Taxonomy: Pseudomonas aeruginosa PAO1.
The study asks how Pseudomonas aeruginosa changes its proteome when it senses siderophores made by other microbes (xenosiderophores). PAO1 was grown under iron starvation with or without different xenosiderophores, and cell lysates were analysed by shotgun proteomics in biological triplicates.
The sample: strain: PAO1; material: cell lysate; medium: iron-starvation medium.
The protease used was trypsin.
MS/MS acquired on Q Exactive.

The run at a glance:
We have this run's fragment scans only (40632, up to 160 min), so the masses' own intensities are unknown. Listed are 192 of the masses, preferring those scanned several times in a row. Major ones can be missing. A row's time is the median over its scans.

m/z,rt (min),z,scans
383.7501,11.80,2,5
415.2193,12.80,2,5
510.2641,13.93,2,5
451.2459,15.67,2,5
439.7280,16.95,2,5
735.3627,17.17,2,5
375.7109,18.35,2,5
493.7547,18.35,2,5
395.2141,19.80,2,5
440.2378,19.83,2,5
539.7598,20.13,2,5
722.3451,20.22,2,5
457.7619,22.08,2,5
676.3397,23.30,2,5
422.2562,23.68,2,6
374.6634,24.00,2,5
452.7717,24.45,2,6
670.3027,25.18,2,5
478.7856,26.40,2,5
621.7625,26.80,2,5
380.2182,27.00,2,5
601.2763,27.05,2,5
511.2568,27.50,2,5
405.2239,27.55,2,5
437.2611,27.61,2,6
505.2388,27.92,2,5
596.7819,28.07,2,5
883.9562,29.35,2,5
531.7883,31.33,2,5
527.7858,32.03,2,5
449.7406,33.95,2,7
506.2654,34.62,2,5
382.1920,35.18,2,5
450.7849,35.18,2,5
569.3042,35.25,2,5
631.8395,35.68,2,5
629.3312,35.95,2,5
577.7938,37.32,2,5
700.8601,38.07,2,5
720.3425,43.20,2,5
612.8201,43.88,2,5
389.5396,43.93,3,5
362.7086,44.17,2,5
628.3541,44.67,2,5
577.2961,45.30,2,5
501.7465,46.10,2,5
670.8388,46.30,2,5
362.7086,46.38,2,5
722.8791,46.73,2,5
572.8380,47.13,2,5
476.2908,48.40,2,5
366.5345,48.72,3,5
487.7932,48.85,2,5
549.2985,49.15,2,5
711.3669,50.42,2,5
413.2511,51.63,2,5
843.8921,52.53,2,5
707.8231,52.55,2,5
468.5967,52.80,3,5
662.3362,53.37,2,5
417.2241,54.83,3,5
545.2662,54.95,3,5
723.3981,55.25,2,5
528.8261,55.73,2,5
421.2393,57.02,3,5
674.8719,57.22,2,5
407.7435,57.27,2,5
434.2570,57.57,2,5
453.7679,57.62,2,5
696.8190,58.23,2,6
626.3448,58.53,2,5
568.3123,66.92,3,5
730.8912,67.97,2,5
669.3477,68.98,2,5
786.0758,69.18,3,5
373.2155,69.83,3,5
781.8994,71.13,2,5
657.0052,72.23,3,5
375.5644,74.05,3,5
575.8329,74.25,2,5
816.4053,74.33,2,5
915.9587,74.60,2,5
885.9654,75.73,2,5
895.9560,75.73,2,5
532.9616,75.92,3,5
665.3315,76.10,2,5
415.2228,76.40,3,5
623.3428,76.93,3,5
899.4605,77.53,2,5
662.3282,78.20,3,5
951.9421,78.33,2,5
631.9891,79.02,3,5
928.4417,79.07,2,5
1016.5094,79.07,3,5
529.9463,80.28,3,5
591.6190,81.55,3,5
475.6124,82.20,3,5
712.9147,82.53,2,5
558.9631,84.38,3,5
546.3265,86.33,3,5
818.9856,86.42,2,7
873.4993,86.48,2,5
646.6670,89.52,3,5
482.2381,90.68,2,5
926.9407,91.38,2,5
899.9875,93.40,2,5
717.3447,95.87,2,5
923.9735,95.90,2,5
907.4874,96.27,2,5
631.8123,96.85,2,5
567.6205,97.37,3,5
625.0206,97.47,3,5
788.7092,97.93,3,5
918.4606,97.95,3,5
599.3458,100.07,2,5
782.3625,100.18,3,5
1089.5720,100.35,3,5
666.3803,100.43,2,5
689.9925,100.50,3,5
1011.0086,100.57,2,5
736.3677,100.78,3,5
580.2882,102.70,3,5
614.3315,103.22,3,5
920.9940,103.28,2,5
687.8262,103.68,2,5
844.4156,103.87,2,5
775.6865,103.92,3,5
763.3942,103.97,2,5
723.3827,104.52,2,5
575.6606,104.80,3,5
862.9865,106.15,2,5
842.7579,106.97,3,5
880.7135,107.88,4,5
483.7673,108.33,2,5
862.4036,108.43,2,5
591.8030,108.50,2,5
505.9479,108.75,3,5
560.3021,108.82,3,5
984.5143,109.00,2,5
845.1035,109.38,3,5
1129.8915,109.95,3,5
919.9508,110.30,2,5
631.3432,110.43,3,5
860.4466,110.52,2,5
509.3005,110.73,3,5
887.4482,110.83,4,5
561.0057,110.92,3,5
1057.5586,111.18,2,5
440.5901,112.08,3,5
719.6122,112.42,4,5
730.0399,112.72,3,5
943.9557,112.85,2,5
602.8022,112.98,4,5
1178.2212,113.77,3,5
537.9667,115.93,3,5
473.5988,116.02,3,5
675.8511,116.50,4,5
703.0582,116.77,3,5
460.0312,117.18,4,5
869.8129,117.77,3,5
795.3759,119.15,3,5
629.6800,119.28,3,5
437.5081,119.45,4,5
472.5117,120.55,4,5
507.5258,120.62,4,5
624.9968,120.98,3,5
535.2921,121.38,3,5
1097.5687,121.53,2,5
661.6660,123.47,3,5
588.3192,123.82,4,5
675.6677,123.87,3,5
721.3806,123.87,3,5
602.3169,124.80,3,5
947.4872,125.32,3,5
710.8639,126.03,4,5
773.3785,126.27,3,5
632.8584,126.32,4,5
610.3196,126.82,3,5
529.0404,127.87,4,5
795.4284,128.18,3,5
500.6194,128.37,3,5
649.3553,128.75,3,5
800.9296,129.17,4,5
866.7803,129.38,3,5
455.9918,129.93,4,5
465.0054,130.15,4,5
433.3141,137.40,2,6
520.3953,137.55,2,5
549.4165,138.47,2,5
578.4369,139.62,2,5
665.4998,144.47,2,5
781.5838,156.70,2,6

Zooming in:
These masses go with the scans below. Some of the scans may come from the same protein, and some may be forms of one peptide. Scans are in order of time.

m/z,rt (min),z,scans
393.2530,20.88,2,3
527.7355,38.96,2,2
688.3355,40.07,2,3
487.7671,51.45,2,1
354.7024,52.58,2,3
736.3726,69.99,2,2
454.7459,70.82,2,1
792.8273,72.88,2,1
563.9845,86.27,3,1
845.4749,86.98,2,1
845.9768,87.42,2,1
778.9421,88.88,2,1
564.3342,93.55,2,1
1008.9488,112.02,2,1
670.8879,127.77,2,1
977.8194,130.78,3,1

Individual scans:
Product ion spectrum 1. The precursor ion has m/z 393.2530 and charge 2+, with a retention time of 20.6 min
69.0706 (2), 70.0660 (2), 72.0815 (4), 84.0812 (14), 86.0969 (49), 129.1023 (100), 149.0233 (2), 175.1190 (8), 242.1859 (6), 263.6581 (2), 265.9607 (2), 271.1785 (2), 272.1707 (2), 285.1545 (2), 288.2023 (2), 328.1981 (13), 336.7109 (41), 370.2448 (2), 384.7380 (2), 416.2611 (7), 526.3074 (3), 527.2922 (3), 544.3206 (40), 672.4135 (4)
Best candidate: none found

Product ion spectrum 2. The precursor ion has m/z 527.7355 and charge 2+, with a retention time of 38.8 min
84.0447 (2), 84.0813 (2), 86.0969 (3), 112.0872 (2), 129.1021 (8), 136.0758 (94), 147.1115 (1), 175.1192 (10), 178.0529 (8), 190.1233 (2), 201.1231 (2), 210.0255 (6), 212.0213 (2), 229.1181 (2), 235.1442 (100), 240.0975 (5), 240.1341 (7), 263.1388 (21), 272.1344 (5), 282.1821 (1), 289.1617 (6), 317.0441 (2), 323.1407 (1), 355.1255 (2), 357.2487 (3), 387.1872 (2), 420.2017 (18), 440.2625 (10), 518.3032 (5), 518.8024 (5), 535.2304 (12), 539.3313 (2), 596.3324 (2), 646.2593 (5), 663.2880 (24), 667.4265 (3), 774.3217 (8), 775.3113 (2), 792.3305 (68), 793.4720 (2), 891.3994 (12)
Best candidate: YVEQDMNR
Reliability: 99%
Runners-up: -
Interpreted peaks: immonium E-H2O = 84.0447; immonium R-NH3 = 112.0872; immonium Y = 136.0758; y1 = 175.1192; int VE-CO = 201.1231; int VE = 229.1181; a2 = 235.1442; b2 = 263.1388; y2-NH3 = 272.1344; y2 = 289.1617; y5-H2O++ = 323.1407; y3 = 420.2017; y4 = 535.2304; y5-NH3 = 646.2593; y5 = 663.2880; y6-H2O = 774.3217; y6-NH3 = 775.3113; y6 = 792.3305; y7 = 891.3994

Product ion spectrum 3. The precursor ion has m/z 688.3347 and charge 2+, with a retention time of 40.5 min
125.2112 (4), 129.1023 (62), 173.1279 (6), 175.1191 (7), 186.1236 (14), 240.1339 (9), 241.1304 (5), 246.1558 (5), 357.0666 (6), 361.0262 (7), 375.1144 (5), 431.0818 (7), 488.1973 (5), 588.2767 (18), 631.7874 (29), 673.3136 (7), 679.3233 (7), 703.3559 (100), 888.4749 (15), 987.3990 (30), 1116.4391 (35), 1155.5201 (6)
Best candidate: LSGDDGKPSC[Carbamidomethyl]IAR
Reliability: 99%
Runners-up: -
Interpreted peaks: a2 = 173.1279; y1 = 175.1191; int GK = 186.1236; b3-H2O = 240.1339; y2 = 246.1558; int SGDD = 375.1144; b5 = 488.1973; y11++ = 588.2767; y12++ = 631.7874; b7 = 673.3136; precursor-H2O++ = 679.3233; y6 = 703.3559; y8 = 888.4749

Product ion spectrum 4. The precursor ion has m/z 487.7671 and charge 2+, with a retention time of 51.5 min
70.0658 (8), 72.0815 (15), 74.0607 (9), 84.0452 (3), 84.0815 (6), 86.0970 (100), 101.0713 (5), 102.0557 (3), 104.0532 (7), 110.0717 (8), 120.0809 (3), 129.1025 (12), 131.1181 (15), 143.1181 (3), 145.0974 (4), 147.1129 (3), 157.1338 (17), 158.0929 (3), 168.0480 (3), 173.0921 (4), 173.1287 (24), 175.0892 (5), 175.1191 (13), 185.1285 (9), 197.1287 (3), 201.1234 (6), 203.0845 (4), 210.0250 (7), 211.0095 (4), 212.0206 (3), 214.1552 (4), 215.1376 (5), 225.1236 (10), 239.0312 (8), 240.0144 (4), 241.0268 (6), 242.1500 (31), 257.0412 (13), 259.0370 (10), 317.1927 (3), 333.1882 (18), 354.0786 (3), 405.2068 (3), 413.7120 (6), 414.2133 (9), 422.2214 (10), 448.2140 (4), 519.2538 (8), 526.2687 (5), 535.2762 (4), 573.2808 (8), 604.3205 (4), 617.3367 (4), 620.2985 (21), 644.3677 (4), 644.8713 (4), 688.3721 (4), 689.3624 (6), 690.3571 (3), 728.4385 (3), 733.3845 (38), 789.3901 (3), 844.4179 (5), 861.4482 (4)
Best candidate: IQLTADGTR
Reliability: 99%
Runners-up: -
Interpreted peaks: immonium T = 74.0607; immonium Q-NH3 = 84.0452; immonium L/I = 86.0970; immonium Q = 101.0713; int TA-CO = 145.0974; y1-NH3 = 158.0929; int TA = 173.0921; y1 = 175.1191; int LT-H2O = 197.1287; a2 = 214.1552; int LT = 215.1376; b2-NH3 = 225.1236; b2 = 242.1500; y3 = 333.1882; y8-H2O++ = 422.2214; y4 = 448.2140; y5 = 519.2538; y6 = 620.2985; y7 = 733.3845; y8-NH3 = 844.4179; y8 = 861.4482

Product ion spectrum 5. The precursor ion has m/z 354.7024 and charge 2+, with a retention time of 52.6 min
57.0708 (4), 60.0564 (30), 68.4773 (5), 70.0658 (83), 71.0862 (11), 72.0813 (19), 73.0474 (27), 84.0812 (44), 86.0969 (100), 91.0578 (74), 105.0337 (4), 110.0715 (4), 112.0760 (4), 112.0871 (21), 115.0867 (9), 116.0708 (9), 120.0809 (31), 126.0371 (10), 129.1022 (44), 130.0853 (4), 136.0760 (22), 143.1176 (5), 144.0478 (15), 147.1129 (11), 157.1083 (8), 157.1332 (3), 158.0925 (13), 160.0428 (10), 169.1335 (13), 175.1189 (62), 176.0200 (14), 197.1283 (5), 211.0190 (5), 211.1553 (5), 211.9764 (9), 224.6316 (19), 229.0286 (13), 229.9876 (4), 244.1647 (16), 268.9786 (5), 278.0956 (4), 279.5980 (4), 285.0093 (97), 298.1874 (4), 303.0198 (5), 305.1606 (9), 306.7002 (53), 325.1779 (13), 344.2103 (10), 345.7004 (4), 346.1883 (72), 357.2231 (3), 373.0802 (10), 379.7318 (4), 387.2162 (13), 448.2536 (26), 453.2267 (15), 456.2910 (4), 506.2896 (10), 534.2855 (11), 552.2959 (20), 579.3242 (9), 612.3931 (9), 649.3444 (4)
Best candidate: none found

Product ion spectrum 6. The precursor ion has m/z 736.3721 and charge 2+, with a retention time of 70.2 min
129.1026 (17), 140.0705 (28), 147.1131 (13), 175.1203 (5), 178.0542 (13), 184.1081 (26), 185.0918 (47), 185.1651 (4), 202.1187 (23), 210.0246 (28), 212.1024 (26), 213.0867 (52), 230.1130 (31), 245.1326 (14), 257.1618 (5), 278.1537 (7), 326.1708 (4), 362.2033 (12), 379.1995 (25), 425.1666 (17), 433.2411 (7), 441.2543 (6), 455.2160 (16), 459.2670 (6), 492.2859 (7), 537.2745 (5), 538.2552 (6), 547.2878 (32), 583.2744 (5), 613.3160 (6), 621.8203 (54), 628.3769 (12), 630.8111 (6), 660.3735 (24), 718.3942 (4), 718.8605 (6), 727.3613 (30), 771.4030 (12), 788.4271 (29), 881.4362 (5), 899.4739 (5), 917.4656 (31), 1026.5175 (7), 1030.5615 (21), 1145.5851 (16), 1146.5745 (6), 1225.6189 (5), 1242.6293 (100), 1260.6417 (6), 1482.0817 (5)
Best candidate: QTPDLEQLNASQK
Reliability: 99%
Runners-up: -
Interpreted peaks: y1-H2O = 129.1026; y1 = 147.1131; a2 = 202.1187; b2-H2O = 212.1024; b2-NH3 = 213.0867; b2 = 230.1130; y2-H2O = 257.1618; int PDL = 326.1708; y3 = 362.2033; b4-NH3 = 425.1666; y4 = 433.2411; int PDLE = 455.2160; b5-H2O = 537.2745; b5-NH3 = 538.2552; y5 = 547.2878; int PDLEQ = 583.2744; y11-NH3++ = 613.3160; y11++ = 621.8203; y6 = 660.3735; precursor-H2O++ = 727.3613; y7-NH3 = 771.4030; y7 = 788.4271; y8-H2O = 899.4739; y8 = 917.4656; y9 = 1030.5615; y10 = 1145.5851; y11-NH3 = 1225.6189; y11 = 1242.6293

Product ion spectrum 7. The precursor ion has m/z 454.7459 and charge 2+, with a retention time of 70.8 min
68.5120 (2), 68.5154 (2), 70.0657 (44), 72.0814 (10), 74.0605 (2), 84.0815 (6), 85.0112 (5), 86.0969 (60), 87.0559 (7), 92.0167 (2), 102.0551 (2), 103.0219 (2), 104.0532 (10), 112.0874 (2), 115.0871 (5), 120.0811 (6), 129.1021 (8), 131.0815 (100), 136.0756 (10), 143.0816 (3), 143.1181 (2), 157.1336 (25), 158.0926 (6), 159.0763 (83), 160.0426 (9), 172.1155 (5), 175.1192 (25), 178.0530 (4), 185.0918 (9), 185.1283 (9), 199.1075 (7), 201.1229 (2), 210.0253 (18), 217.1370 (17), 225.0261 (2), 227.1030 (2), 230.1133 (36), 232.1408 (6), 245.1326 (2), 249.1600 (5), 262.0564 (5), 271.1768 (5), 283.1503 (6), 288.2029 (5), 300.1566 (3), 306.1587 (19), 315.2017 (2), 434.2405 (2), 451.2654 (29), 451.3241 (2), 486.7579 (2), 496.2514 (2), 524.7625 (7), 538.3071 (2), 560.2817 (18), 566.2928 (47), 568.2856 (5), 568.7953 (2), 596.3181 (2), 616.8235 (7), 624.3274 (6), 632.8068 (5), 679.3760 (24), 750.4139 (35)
Best candidate: SAALDYIR
Reliability: 99%
Runners-up: -
Interpreted peaks: immonium L/I = 86.0969; immonium R-NH3 = 112.0874; int AA-CO = 115.0871; a2 = 131.0815; immonium Y = 136.0756; int AA = 143.0816; int AL-CO = 157.1336; y1-NH3 = 158.0926; b2 = 159.0763; y1 = 175.1192; int AL = 185.1283; b3 = 230.1133; y2-NH3 = 271.1768; y2 = 288.2029; int ALD = 300.1566; y3-NH3 = 434.2405; y3 = 451.2654; y4 = 566.2928; y5 = 679.3760; y6 = 750.4139

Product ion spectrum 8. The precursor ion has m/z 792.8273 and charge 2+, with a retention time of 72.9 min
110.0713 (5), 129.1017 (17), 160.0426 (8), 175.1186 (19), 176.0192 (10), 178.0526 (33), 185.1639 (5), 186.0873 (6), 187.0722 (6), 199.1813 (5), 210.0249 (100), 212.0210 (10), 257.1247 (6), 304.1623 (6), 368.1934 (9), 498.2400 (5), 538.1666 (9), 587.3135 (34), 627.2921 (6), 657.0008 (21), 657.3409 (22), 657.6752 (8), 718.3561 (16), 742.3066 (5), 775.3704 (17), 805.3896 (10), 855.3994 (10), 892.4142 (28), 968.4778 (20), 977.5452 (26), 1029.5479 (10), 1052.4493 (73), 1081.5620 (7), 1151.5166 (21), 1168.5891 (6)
Best candidate: ADSC[Carbamidomethyl]VC[Carbamidomethyl]SSMPDSLR
Reliability: 99%
Runners-up: -
Interpreted peaks: y1 = 175.1186; b2 = 187.0722; y5 = 587.3135; y6 = 718.3561; y7 = 805.3896; y8 = 892.4142; y9 = 1052.4493; y10 = 1151.5166
Further peaks fit a co-eluting peptide: ANAC[Carbamidomethyl]SLLIDEHGER (2+, m/z 792.88): b2 = 186.0873; b3 = 257.1247; y2 = 304.1623; y4 = 498.2400; y6 = 742.3066; y7 = 855.3994; y8 = 968.4778; y9 = 1081.5620; y10 = 1168.5891

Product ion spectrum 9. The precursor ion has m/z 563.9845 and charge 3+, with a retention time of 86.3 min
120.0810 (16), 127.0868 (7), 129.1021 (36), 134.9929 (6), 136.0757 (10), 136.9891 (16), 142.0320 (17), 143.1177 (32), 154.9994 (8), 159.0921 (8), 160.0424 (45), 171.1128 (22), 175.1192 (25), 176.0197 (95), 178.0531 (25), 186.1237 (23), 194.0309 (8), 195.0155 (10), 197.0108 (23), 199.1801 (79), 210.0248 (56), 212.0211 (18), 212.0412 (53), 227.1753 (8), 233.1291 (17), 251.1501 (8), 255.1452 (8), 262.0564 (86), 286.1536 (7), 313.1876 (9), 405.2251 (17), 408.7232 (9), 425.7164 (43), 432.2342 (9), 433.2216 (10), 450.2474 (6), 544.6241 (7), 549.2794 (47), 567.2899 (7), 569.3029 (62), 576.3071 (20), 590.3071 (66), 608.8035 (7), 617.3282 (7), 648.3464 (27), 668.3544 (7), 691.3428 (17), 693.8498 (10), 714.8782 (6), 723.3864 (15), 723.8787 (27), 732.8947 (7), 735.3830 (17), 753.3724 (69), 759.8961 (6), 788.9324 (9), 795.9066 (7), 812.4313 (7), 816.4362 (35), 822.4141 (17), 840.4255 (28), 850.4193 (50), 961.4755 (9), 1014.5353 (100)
Best candidate: LLQALHPTPAVGGYPR
Reliability: 99%
Runners-up: -
Interpreted peaks: immonium Y = 136.0757; y1 = 175.1192; a2 = 199.1801; b2 = 227.1753; y2-NH3 = 255.1452; int LQA = 313.1876; y8++ = 408.7232; int HPTP = 433.2216; int QALH = 450.2474; y5 = 549.2794; y11-H2O++ = 567.2899; y11++ = 576.3071; y6 = 648.3464; y14-H2O++ = 723.3864; y14-NH3++ = 723.8787; y15++ = 788.9324; y8 = 816.4362; y10 = 1014.5353

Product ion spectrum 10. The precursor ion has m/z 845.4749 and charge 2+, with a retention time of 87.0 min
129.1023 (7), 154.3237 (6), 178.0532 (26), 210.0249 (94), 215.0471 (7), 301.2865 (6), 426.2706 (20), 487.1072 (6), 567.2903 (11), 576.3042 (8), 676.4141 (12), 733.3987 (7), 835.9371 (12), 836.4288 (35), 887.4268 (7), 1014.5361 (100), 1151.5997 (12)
Best candidate: LLQALHPTPAVGGYPR
Reliability: 60%
Runners-up: something else (40%)
Interpreted peaks: b4 = 426.2706; y11-H2O++ = 567.2903; y11++ = 576.3042; b6 = 676.4141; y10 = 1014.5361; y11 = 1151.5997

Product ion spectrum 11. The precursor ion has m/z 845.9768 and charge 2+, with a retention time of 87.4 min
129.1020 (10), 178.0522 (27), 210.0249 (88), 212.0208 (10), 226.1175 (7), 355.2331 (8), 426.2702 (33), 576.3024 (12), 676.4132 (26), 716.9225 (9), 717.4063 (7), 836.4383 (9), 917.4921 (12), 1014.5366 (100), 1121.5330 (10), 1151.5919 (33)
Best candidate: LLQALHPTPAVGGYPR as its M+1 isotope
Reliability: 90%
Runners-up: -
Interpreted peaks: b3 = 355.2331; b4 = 426.2702; y11++ = 576.3024; b6 = 676.4132; y10 = 1014.5366; y11 = 1151.5919

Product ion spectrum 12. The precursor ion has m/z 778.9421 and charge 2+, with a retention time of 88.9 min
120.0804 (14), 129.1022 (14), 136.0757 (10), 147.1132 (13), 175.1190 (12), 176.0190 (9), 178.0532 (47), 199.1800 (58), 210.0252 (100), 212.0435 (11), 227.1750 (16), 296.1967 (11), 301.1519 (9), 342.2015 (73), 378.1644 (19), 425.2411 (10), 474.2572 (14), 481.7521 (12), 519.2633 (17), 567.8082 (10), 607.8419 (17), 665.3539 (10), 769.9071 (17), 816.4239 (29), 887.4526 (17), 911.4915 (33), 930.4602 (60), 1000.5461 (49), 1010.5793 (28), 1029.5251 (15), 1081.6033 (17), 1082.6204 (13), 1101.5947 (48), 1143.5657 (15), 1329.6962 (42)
Best candidate: LLDLTLAGREPTEK as its M+1 isotope
Reliability: 99%
Runners-up: -
Interpreted peaks: y1-H2O = 129.1022; y1 = 147.1132; a2 = 199.1800; b2 = 227.1750; b3 = 342.2015; y4 = 474.2572; y11++ = 607.8419; y12++ = 665.3539; y7 = 816.4239; y8 = 887.4526; y9 = 1000.5461; b10 = 1082.6204; y10 = 1101.5947; y12 = 1329.6962

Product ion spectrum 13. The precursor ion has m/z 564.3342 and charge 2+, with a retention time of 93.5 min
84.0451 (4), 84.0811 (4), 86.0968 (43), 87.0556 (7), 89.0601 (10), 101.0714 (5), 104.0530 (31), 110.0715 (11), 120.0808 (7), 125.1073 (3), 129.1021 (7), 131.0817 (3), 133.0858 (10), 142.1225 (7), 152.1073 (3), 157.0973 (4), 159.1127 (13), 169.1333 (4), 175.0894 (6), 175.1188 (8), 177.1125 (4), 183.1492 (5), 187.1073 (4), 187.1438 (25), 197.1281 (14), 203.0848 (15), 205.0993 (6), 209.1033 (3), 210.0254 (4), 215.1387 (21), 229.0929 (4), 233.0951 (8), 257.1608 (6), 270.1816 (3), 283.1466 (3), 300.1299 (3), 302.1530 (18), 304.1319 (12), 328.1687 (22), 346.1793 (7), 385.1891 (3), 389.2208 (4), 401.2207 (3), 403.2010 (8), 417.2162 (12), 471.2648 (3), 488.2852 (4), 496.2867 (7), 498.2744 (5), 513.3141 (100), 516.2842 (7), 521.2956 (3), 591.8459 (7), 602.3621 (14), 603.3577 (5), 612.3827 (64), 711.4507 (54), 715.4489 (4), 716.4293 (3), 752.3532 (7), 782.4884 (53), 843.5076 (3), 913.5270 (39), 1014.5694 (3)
Best candidate: LTMAVVPLAGR
Reliability: 99%
Runners-up: -
Interpreted peaks: immonium L/I = 86.0968; immonium M = 104.0530; int MA-CO = 175.0894; y1 = 175.1188; a2 = 187.1438; b2-H2O = 197.1281; int MA = 203.0848; int TM-CO = 205.0993; b2 = 215.1387; int TM = 233.0951; y5++ = 257.1608; int AVV = 270.1816; int MAV = 302.1530; int TMA = 304.1319; b3-H2O = 328.1687; b3 = 346.1793; a4 = 389.2208; int MAVV = 401.2207; int TMAV = 403.2010; b4 = 417.2162; y5-NH3 = 496.2867; b5-H2O = 498.2744; y5 = 513.3141; b5 = 516.2842; y6 = 612.3827; y7 = 711.4507; y8 = 782.4884; y9 = 913.5270; y10 = 1014.5694
Further peaks fit a co-eluting peptide: NNAAHPIEQIGEKLR (3+, m/z 563.97): b2 = 229.0929; b3 = 300.1299; y5 = 602.3621; y6 = 715.4489; y7 = 843.5076

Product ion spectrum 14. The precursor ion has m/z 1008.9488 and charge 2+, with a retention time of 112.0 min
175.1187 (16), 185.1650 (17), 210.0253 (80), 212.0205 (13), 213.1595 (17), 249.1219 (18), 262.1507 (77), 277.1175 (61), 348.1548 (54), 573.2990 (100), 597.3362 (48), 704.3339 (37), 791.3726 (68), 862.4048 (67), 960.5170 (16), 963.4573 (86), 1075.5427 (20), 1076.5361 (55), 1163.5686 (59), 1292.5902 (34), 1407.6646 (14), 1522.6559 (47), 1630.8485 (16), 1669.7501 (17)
Best candidate: FEAFDDESLTASMPVDSR
Reliability: 99%
Runners-up: -
Interpreted peaks: y1 = 175.1187; a2 = 249.1219; y2 = 262.1507; b2 = 277.1175; b3 = 348.1548; y5 = 573.2990; y6 = 704.3339; y7 = 791.3726; y8 = 862.4048; y9 = 963.4573; y10 = 1076.5361; y11 = 1163.5686; y14 = 1522.6559; y15 = 1669.7501

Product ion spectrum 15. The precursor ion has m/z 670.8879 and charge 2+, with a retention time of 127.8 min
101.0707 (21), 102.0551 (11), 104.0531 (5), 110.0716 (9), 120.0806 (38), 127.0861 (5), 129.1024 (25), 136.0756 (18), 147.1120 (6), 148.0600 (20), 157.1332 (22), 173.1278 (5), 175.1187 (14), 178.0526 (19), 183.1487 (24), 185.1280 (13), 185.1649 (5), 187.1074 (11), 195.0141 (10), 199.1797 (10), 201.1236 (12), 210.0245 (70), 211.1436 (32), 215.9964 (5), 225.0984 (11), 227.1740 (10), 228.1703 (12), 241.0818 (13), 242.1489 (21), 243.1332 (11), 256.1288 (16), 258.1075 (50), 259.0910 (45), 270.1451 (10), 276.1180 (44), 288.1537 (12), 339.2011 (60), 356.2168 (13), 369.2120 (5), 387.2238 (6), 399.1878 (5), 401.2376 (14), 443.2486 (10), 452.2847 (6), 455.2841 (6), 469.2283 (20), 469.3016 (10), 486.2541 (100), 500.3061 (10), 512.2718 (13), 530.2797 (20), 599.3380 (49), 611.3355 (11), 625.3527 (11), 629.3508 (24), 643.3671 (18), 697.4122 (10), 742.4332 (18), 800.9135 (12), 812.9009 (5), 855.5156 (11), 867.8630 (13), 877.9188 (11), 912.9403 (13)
Best candidate: VSSLLEILPLQE
Reliability: 99%
Runners-up: -
Interpreted peaks: immonium Q = 101.0707; immonium E = 102.0551; y1 = 148.0600; b2 = 187.1074; b3-H2O = 256.1288; y2-H2O = 258.1075; y2-NH3 = 259.0910; int SSL-H2O = 270.1451; y2 = 276.1180; int SSL = 288.1537; int PLQ = 339.2011; int LLE = 356.2168; b4-H2O = 369.2120; b4 = 387.2238; int SSLL = 401.2376; int SLLE = 443.2486; int LPLQ = 452.2847; y4-NH3 = 469.2283; int LLEI = 469.3016; y4 = 486.2541; b5 = 500.3061; y5 = 599.3380; b6-H2O = 611.3355; b6 = 629.3508; b7 = 742.4332; b8 = 855.5156

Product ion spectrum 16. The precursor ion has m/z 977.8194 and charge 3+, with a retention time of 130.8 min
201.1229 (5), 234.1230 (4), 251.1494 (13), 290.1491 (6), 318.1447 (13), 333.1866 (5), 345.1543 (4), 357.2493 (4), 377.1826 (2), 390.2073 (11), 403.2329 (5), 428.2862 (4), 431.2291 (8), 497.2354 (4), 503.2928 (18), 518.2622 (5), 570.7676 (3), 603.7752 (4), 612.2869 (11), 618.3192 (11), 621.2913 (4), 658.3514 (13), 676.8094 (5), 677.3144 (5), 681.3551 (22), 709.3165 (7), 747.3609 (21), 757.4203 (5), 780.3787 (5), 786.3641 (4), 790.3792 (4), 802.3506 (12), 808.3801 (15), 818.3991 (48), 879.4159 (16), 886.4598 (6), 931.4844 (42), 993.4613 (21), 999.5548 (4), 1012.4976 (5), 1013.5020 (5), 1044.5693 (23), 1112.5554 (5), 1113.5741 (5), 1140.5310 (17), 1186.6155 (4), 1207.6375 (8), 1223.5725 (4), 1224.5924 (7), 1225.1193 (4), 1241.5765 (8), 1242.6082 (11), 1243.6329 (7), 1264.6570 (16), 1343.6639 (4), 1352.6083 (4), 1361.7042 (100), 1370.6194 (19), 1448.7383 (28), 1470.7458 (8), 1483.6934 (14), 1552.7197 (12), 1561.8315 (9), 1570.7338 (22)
Best candidate: LHLDDDVANFTELSPGYLLAEDIGGTR
Reliability: 99%
Runners-up: -
Interpreted peaks: int LS = 201.1229; b2 = 251.1494; int PGY = 318.1447; y3 = 333.1866; y4 = 390.2073; int PGYL = 431.2291; b9++ = 497.2354; y5 = 503.2928; b10++ = 570.7676; b11-H2O++ = 612.2869; y6 = 618.3192; b11++ = 621.2913; b12-H2O++ = 676.8094; b12-H2O++ 13C = 677.3144; y13++ = 681.3551; b6 = 709.3165; y7 = 747.3609; b7 = 808.3801; y8 = 818.3991; b8 = 879.4159; y9 = 931.4844; b9 = 993.4613; y10 = 1044.5693; b10 = 1140.5310; y11 = 1207.6375; b11-H2O = 1223.5725; b11 = 1241.5765; y12 = 1264.6570; b12-H2O = 1352.6083; y13 = 1361.7042; b12 = 1370.6194; y14 = 1448.7383; b13 = 1483.6934; b14-H2O = 1552.7197; y15 = 1561.8315; b14 = 1570.7338

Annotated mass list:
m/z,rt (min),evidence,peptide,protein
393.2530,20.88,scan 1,unassigned,-
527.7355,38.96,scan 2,YVEQDMNR,astE
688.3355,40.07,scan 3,LSGDDGKPSC[Carbamidomethyl]IAR,PA1618
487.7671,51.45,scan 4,IQLTADGTR,astE
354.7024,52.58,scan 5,unassigned,-
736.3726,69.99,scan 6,QTPDLEQLNASQK,PA1618
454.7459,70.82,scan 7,SAALDYIR,pchA
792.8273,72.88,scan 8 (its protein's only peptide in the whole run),ADSC[Carbamidomethyl]VC[Carbamidomethyl]SSMPDSLR,chpB (rests on one peptide)
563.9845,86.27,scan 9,LLQALHPTPAVGGYPR,pchA
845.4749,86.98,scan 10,LLQALHPTPAVGGYPR (uncertain),"pchA, if the peptide is right"
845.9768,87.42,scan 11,LLQALHPTPAVGGYPR as its M+1 isotope,pchA
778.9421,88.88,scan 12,LLDLTLAGREPTEK as its M+1 isotope,astE
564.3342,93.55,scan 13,LTMAVVPLAGR,PA1618
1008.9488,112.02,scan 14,FEAFDDESLTASMPVDSR,PA1618
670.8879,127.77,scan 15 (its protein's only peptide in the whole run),VSSLLEILPLQE,STAS domain-containing protein (Q9HVW5) (rests on one peptide)
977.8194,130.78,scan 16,LHLDDDVANFTELSPGYLLAEDIGGTR,astE

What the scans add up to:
- Scans 2, 4, 12 and 16: 4 peptides of Succinylglutamate desuccinylase (astE, O50177). These scans cover residues 7-29, 103-110 and 274-300 of its 332 residues.
- Scans 3, 6, 13 and 14: 4 peptides of Putative esterase PA1618 (PA1618, Q9I3A4). These scans cover residues 6-18, 29-46 and 120-143 of its 145 residues.
- Scans 7, 9 and 11: 2 peptides of Salicylate biosynthesis isochorismate synthase (pchA, Q51508). These scans cover residues 366-389 of its 476 residues. Scan 10 may belong here too.